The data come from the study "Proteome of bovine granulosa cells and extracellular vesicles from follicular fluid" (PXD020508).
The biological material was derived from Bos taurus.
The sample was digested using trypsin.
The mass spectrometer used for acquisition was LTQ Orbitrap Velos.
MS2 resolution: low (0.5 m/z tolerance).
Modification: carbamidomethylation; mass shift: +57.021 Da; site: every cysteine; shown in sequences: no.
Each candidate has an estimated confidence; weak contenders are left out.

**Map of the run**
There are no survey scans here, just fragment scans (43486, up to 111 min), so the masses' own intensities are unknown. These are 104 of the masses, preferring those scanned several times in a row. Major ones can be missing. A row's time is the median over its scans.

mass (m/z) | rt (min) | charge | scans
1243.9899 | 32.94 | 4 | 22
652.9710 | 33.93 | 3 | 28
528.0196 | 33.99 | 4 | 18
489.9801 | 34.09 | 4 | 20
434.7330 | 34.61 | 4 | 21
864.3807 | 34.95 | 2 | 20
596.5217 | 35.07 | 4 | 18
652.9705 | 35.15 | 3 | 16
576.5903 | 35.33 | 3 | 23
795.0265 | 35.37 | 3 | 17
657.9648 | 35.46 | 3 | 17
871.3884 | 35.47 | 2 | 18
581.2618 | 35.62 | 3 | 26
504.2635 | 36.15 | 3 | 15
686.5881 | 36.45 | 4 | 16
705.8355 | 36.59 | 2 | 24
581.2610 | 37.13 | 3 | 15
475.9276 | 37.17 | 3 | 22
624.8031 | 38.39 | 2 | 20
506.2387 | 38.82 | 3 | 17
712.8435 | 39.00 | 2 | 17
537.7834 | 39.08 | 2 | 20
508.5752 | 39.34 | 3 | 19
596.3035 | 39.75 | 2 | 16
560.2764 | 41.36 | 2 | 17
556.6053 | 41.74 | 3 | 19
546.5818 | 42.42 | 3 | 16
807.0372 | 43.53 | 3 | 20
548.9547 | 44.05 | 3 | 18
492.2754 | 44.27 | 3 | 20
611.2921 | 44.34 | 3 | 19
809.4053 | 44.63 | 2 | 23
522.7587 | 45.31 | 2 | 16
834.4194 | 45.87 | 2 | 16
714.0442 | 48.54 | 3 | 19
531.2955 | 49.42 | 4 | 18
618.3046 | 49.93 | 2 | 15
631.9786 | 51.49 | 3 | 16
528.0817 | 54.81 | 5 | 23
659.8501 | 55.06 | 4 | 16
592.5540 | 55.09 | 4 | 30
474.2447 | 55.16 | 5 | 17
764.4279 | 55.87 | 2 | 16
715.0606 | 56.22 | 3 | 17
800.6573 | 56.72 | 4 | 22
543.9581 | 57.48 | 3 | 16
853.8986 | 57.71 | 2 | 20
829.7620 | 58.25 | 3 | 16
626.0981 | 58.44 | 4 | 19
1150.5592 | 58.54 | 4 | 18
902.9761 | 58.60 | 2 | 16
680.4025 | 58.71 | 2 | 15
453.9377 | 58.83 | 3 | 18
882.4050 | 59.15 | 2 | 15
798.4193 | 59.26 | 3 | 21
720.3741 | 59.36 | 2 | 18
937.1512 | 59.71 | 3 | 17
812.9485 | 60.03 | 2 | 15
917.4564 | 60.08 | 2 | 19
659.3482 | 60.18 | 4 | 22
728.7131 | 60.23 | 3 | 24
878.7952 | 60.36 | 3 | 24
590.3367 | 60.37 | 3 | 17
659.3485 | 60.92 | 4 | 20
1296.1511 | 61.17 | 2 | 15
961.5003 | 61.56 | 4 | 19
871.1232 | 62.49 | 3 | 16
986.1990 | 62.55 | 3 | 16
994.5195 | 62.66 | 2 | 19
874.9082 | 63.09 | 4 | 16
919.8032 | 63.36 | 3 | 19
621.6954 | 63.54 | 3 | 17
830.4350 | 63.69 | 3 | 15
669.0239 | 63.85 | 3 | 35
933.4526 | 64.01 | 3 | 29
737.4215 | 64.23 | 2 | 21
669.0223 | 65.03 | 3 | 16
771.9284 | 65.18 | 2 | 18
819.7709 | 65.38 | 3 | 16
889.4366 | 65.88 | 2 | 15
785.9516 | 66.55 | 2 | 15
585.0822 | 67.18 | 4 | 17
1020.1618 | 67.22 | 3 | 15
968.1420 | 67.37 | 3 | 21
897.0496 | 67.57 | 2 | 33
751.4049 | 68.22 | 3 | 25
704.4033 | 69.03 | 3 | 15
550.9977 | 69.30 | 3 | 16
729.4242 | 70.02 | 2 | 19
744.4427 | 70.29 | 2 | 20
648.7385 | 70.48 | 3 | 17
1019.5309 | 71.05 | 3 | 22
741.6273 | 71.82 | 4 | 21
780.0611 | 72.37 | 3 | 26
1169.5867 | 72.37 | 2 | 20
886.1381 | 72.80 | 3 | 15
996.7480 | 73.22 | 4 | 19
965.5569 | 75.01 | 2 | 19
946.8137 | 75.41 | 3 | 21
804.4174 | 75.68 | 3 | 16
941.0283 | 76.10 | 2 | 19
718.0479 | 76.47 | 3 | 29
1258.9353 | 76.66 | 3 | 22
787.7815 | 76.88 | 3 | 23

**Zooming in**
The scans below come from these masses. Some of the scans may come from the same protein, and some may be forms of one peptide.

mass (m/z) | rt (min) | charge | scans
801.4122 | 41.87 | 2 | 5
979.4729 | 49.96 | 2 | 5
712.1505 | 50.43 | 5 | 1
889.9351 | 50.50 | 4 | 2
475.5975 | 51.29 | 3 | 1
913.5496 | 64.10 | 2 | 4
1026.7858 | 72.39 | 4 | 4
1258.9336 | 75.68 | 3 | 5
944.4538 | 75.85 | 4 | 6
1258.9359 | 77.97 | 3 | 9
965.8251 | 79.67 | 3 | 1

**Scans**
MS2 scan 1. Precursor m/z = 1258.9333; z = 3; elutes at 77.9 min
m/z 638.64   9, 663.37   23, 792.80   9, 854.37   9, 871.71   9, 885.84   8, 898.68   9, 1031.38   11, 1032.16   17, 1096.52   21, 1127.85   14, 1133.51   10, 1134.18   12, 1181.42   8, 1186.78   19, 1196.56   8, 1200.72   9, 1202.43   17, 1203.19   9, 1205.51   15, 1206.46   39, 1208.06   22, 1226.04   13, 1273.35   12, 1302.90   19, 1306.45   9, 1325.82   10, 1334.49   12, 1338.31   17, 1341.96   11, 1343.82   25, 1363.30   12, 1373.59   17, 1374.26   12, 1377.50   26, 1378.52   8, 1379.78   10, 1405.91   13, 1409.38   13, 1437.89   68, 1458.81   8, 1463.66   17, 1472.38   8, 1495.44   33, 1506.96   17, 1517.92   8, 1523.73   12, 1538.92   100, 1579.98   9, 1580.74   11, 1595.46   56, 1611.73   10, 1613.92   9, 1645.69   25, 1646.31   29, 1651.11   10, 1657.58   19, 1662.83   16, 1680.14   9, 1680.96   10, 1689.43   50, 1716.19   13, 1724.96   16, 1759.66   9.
Explained peaks: y19++ (1032.16) | y20++ (1096.52) | b25-H2O++ (1134.18) | y22++ (1202.43) | y36+++ (1206.46) | y24++ (1302.90) | y25++ (1338.31) | y26++ (1373.59) | y12 (1377.50) | y12 13C (1378.52) | y27++ (1409.38) | y28++ (1437.89) | y29++ (1495.44) | y30++ (1538.92) | y31++ (1595.46) | y32++ (1645.69) | y33++ (1689.43) | y34++ (1724.96) | y16 (1759.66)
Peptide matches:
  TGPAASTLSDGAAAEALVESSEVAVIGFFKDM[+15.9949]ESDSAK (0.90)
Protein: Protein disulfide-isomerase (P4HB, P05307)

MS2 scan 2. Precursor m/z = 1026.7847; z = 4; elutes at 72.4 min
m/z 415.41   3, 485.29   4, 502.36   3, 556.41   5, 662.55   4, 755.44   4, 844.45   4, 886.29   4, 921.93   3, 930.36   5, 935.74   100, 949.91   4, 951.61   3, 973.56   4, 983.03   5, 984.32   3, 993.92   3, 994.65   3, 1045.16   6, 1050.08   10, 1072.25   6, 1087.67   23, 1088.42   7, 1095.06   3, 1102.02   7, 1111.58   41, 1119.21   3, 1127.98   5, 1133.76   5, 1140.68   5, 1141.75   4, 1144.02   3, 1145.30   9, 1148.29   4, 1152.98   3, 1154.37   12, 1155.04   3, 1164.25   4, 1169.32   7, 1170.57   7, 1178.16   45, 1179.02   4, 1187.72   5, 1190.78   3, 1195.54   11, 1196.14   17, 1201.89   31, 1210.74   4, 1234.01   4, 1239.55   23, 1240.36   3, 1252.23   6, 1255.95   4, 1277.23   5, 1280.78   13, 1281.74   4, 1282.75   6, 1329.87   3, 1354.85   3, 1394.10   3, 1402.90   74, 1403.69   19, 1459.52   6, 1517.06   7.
Explained peaks: b4-NH3 (485.29) | b4 (502.36) | b5-NH3 (556.41) | y6 (662.55) | b7-H2O (755.44) | b8 (844.45) | y25+++ (935.74) | y28+++ (1050.08) | y29+++ (1087.67) | y30+++ (1111.58) | y10 (1133.76) | y20++ (1145.30) | y31+++ (1154.37) | b11-NH3 (1170.57) | y32+++ (1178.16) | b11 (1187.72) | y21++ (1195.54) | y33+++ (1201.89) | y34+++ (1239.55) | y22++ (1252.23) | y23++ (1280.78) | b12-H2O (1282.75) | y25++ (1402.90) | y26++ (1459.52)
Peptide matches:
  QFLLAAEAIDDIPFGITSNSDVFSKYQLDKDGVVLFK (0.99)
Protein: a variant or close relative of Protein disulfide-isomerase (P4HB, P05307)

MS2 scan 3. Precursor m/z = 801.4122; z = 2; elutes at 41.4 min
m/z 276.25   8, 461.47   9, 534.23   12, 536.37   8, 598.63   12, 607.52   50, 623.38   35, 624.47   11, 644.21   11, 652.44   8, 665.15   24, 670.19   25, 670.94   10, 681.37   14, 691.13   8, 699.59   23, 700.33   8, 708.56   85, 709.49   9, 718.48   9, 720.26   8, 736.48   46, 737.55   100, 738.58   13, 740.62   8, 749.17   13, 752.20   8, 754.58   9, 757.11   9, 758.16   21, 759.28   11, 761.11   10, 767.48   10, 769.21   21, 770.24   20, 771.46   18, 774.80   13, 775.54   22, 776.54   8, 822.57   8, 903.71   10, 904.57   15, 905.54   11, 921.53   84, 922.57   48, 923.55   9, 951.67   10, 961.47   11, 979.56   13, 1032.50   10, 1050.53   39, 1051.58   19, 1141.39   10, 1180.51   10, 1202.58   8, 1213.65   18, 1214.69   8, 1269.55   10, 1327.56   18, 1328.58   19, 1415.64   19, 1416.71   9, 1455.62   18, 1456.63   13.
Explained peaks: y8++ (461.47) | b5-H2O (534.23) | y4 (536.37) | y10++ (607.52) | y5 (623.38) | y5 13C (624.47) | y11++ (665.15) | b6 (681.37) | y12++ (708.56) | y6-H2O (718.48) | b7-H2O (720.26) | y6 (736.48) | y13++ (758.16) | y8-NH3 (904.57) | y8-NH3 13C (905.54) | y8 (921.53) | y8 13C (922.57) | b9-H2O (961.47) | b9 (979.56) | y9-H2O (1032.50) | y9 (1050.53) | y9 13C (1051.58) | b11 (1180.51) | y10 (1213.65) | y10 13C (1214.69) | b12 (1327.56) | y11 (1328.58) | y12 (1415.64) | y12 13C (1416.71) | b13 (1455.62) | b13 13C (1456.63)
Peptide matches:
  SVSDYEGKLSNFKK (0.99)
Protein: Protein disulfide-isomerase (P4HB, P05307)

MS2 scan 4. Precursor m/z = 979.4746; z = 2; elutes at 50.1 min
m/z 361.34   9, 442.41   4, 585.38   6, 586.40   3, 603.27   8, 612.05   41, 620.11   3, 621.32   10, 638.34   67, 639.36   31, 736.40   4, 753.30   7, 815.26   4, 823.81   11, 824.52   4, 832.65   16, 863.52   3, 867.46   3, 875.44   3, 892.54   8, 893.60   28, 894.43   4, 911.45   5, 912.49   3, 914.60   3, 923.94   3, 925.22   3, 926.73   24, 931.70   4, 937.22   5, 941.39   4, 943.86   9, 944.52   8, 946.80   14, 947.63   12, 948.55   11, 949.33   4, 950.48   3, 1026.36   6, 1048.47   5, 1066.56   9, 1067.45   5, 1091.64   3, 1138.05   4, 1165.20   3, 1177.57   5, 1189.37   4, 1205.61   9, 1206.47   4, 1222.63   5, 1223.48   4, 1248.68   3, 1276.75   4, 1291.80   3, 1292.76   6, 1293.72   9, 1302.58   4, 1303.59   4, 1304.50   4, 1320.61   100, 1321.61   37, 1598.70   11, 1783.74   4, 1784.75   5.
Explained peaks: y3 (361.34) | b6-H2O (603.27) | y10++ (612.05) | b6 (621.32) | y5 (638.34) | y5 13C (639.36) | y6 (753.30) | y15++ (832.65) | b8-NH3 (875.44) | b8 (892.54) | y9-H2O (1048.47) | y9 (1066.56) | y9 13C (1067.45) | a11 (1177.57) | b11 (1205.61) | b11 13C (1206.47) | y10 (1222.63) | y10 13C (1223.48) | a12 (1292.76) | b12-H2O (1302.58) | b12 (1320.61) | b12 13C (1321.61) | b16 (1783.74) | b16 13C (1784.75)
Peptide matches:
  FFPASADRTVIDYNGER (0.99)
Protein: Protein disulfide-isomerase (P4HB, P05307)

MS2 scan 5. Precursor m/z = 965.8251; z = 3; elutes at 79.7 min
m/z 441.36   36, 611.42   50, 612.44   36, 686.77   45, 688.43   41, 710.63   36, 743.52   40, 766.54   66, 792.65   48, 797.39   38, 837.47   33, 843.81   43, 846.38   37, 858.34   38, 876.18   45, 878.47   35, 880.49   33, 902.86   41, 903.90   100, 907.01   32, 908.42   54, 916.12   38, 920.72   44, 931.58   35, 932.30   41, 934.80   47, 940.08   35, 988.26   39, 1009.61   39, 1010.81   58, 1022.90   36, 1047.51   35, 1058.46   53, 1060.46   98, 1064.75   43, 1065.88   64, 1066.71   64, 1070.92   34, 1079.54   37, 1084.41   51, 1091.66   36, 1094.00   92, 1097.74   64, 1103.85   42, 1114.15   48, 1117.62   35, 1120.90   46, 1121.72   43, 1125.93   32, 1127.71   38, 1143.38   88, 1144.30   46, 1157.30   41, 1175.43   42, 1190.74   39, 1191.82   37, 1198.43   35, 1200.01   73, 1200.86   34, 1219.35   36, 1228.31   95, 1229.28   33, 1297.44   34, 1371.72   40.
Explained peaks: y3 (441.36) | y5 (611.42) | y6 (710.63) | b18++ (792.65) | y8 (880.49) | y9 (1009.61) | b25++ (1143.38) | b27++ (1228.31) | b16 (1371.72)
Peptide matches:
  TGPAASTLSDGAAAEALVESSEVAVIGFFK (0.60)
Protein: Protein disulfide-isomerase (P4HB, P05307), if the peptide is right

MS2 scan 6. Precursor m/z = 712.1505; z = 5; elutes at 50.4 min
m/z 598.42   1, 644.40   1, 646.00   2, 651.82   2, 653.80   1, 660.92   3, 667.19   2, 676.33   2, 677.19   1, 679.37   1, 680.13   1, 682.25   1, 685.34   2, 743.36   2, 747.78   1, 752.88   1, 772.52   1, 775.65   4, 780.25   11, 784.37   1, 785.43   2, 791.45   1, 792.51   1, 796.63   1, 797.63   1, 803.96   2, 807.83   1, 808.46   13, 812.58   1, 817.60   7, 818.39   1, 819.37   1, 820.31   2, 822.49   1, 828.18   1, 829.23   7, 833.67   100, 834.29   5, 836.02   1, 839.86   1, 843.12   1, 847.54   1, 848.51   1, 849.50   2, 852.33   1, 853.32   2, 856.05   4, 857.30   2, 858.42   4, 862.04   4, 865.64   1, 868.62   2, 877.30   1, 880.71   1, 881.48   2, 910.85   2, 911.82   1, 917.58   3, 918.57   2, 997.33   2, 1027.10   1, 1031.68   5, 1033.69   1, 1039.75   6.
Explained peaks: y10++ (646.00) | b20+++ (780.25) | y13-H2O++ (808.46) | y17++ (1031.68)
Peptide matches:
  LITLEEEM[+15.9949]TKYKPESDELTAEKITEFCHR (0.90)
Protein: Protein disulfide-isomerase (P4HB, P05307)

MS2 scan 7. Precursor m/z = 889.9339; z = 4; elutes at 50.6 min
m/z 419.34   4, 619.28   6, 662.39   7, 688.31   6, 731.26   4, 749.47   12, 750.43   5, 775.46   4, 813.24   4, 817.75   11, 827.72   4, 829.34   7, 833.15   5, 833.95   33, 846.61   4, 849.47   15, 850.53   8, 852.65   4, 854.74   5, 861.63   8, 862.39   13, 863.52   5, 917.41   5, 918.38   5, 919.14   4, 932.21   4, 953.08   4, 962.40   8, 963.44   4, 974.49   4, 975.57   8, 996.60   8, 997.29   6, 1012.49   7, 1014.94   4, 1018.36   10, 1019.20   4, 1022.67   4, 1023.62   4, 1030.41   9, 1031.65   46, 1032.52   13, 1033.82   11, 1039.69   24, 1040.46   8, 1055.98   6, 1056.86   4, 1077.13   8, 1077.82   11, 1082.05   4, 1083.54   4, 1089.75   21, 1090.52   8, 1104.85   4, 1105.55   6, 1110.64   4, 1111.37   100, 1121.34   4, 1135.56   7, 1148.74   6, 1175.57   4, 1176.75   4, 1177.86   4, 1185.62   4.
Explained peaks: y4 (619.28) | y13++ or b21-NH3+++ (817.75) | y6 (849.47) | y6 13C (850.53) | b14++ or y21+++ (861.63) | y7 (962.40) | y7 13C (963.44) | b8 (975.57) | y24+++ (996.60) | b17-H2O++ or b17-NH3++ (1018.36) | y17++ (1031.65) | y25+++ (1039.69) | b18++ (1083.54)
Peptide matches:
  LITLEEEM[+15.9949]TKYKPESDELTAEKITEFCHR (0.99)
Protein: Protein disulfide-isomerase (P4HB, P05307)

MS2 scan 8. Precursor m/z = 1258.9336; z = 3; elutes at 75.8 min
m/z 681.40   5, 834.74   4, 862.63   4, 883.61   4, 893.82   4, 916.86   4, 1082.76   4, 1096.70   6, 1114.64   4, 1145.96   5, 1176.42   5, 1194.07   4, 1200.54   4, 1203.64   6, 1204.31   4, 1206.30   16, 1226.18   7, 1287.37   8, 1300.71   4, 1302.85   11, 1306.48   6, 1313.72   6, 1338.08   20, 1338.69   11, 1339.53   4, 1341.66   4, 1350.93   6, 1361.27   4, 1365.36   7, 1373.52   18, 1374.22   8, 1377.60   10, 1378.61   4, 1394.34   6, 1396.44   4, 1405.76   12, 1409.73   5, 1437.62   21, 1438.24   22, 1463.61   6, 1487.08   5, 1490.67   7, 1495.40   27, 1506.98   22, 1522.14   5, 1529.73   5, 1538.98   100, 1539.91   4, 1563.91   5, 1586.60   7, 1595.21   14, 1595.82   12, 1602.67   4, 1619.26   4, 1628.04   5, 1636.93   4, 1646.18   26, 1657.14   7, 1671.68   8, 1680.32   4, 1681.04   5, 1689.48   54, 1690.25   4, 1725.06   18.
The same precursor as scan 1, but 2 min earlier. The peaks in common include that scan's y28++, y29++, y30++, y31++, y32++, y33++, y34++ and y36+++.
Explained peaks: b8-H2O (681.40) | y20++ (1096.70) | y21++ (1145.96) | y36+++ (1206.30) | b15 (1300.71) | y24++ (1302.85) | y25++ (1338.08) | y26++ (1373.52) | y12 (1377.60) | y12 13C (1378.61) | y28++ (1437.62) | y13 (1490.67) | y29++ (1495.40) | y30++ (1538.98) | y31++ (1595.21) | y32++ (1646.18) | y33++ (1689.48) | y34++ (1725.06)
Peptide matches:
  TGPAASTLSDGAAAEALVESSEVAVIGFFKDM[+15.9949]ESDSAK (0.90)
Protein: Protein disulfide-isomerase (P4HB, P05307)

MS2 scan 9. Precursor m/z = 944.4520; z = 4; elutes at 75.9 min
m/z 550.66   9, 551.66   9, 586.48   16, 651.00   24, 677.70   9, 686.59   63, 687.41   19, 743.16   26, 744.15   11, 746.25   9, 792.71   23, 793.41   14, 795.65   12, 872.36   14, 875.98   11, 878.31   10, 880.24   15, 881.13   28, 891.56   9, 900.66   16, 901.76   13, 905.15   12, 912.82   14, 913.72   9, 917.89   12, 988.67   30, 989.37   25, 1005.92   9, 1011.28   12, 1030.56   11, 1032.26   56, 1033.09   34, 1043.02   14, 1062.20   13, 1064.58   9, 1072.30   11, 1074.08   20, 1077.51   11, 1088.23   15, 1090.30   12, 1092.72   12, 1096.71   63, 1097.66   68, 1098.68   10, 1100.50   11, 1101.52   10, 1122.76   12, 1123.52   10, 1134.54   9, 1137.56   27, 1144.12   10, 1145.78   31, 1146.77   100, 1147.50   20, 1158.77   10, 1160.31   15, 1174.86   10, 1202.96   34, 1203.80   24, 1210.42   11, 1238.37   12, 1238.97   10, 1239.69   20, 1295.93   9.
Explained peaks: b7 or b14++ (586.48) | b16++ (686.59) | b20++ (900.66) | y18++ (988.67) | y19++ (1032.26) | y20++ (1096.71) | y32+++ (1097.66) | b13 (1100.50) | y21++ (1145.78) | y22++ (1202.96) | y23++ (1238.37)
Peptide matches:
  TGPAASTLSDGAAAEALVESSEVAVIGFFKDM[+15.9949]ESDSAK (0.90)
Protein: Protein disulfide-isomerase (P4HB, P05307)

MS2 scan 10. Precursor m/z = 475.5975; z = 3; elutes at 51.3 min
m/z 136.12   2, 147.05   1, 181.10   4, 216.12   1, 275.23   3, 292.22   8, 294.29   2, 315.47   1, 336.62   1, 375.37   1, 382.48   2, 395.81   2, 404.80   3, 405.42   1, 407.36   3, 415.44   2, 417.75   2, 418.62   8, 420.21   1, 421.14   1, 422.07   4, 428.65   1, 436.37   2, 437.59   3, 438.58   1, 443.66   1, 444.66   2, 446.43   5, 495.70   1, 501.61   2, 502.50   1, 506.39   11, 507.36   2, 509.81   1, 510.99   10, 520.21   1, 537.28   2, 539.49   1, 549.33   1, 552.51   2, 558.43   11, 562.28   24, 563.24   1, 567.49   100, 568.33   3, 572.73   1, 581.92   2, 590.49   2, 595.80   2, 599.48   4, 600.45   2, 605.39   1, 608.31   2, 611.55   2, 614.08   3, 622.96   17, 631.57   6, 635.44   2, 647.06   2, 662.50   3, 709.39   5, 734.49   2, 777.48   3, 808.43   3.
Explained peaks: b2-NH3 (275.23) | b2 (292.22) | y2 (294.29) | y3 (407.36) | y4 (506.39) | y4 13C (507.36) | y9++ (510.99) | y10-H2O++ (558.43) | y10++ (567.49) | y6 (662.50) | y7 (777.48)
Peptide matches:
  YQLDKDGVVLFK (0.99)
Protein: Protein disulfide-isomerase (P4HB, P05307)

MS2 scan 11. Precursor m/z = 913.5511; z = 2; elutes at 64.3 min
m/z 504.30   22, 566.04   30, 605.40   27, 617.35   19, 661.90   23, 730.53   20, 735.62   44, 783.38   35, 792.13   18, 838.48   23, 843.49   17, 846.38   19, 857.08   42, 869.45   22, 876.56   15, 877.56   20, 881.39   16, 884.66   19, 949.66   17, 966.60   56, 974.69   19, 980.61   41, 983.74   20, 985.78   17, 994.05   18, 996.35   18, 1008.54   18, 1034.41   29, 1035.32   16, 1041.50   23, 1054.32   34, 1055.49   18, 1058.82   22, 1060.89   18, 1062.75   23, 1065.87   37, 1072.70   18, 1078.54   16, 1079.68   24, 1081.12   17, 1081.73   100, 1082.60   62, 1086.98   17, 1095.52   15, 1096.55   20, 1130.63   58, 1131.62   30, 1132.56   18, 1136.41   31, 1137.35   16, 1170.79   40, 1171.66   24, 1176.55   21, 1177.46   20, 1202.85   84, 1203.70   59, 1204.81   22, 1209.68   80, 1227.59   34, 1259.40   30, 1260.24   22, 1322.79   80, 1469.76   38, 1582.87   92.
Explained peaks: y4 or b5 (504.30) | y10++ or b11++ (605.40) | y5 or b6 (617.35) | y11++ or b12++ (661.90) | y6 (730.53) | b13++ (735.62) | y14++ (783.38) | b14++ (792.13) | y7 (843.49) | b8 (846.38) | y15++ (857.08) | y8 (980.61) | b10-H2O (1078.54) | y9 (1081.73) | y9 13C (1082.60) | b10 (1096.55) | y10 or b11 (1209.68) | y11 (1322.79) | b13 (1469.76) | b14 (1582.87)
Peptide matches:
  IFGGEIKTHILLFLPK (0.99)
Protein: Protein disulfide-isomerase (P4HB, P05307)

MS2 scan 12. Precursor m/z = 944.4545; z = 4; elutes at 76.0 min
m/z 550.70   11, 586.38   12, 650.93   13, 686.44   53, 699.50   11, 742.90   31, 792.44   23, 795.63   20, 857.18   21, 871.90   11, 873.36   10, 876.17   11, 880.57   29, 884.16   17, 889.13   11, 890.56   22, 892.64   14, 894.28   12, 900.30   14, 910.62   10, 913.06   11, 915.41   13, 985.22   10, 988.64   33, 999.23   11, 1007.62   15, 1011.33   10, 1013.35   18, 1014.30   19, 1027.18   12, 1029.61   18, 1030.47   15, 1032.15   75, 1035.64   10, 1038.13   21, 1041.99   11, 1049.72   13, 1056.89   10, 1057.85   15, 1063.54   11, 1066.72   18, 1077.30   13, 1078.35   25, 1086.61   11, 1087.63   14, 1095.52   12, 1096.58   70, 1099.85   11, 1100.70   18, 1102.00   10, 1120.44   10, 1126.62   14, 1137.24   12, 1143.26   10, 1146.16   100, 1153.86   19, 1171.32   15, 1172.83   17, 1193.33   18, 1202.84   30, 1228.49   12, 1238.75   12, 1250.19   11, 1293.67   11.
Same precursor as scan 9 and at about the same time. Recurring here: that scan's b13, b16++, y18++, y19++, y20++, y21++ and y22++.
Explained peaks: b7 (586.38) | b16++ (686.44) | b8 (699.50) | b19++ (857.18) | y18++ (988.64) | b12 (1029.61) | b12 13C (1030.47) | y19++ (1032.15) | y20++ (1096.58) | b13 (1100.70) | b25++ (1143.26) | y21++ (1146.16) | y22++ (1202.84) | b27++ (1228.49)
Peptide matches:
  TGPAASTLSDGAAAEALVESSEVAVIGFFKDM[+15.9949]ESDSAK (0.90)
Protein: Protein disulfide-isomerase (P4HB, P05307)

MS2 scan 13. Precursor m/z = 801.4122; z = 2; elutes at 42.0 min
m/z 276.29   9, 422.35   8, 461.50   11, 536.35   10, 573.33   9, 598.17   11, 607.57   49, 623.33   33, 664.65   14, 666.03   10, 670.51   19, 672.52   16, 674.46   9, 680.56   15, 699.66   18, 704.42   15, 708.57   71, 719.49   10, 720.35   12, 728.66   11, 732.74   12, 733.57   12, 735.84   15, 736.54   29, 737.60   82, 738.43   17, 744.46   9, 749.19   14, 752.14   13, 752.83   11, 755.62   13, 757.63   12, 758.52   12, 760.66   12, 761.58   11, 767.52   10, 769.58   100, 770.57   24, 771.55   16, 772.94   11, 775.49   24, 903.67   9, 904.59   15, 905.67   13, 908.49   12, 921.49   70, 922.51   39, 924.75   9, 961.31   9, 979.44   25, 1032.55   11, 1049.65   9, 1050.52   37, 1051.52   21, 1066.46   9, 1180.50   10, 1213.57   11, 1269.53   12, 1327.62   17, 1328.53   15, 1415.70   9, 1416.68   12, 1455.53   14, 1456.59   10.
Same precursor as scan 3. Recurring here: scan 3's y6, y8, y8++, y9, y10, y10++, y12 and y12++.
Explained peaks: y3 (422.35) | y8++ (461.50) | y4 (536.35) | y10++ (607.57) | y5 (623.33) | y12++ (708.57) | b7-H2O (720.35) | y6 (736.54) | y8 (921.49) | y8 13C (922.51) | b9 (979.44) | y9-H2O (1032.55) | y9 (1050.52) | y9 13C (1051.52) | b10 (1066.46) | b11 (1180.50) | y10 (1213.57) | b12 (1327.62) | b12 13C (1328.53) | y12 (1415.70)
Peptide matches:
  SVSDYEGKLSNFKK (0.99)
Protein: Protein disulfide-isomerase (P4HB, P05307)

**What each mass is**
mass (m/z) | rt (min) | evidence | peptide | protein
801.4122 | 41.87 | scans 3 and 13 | SVSDYEGKLSNFKK | P4HB
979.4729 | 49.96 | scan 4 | FFPASADRTVIDYNGER | P4HB
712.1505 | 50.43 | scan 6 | LITLEEEM[+15.9949]TKYKPESDELTAEKITEFCHR | P4HB
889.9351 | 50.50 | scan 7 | LITLEEEM[+15.9949]TKYKPESDELTAEKITEFCHR | P4HB
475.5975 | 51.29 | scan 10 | YQLDKDGVVLFK | P4HB
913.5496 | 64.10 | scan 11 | IFGGEIKTHILLFLPK | P4HB
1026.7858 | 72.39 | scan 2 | QFLLAAEAIDDIPFGITSNSDVFSKYQLDKDGVVLFK | a variant or close relative of P4HB
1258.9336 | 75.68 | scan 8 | TGPAASTLSDGAAAEALVESSEVAVIGFFKDM[+15.9949]ESDSAK | P4HB
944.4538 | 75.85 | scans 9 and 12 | TGPAASTLSDGAAAEALVESSEVAVIGFFKDM[+15.9949]ESDSAK | P4HB
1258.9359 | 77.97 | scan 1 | TGPAASTLSDGAAAEALVESSEVAVIGFFKDM[+15.9949]ESDSAK | P4HB
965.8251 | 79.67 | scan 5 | TGPAASTLSDGAAAEALVESSEVAVIGFFK (uncertain) | P4HB, if the peptide is right

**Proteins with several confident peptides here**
- Scans 1, 2, 3, 4, 6, 7, 8, 9, 10, 11, 12 and 13: 7 peptides of Protein disulfide-isomerase (P4HB, P05307) or of its close relatives. Scan 5 may belong here too.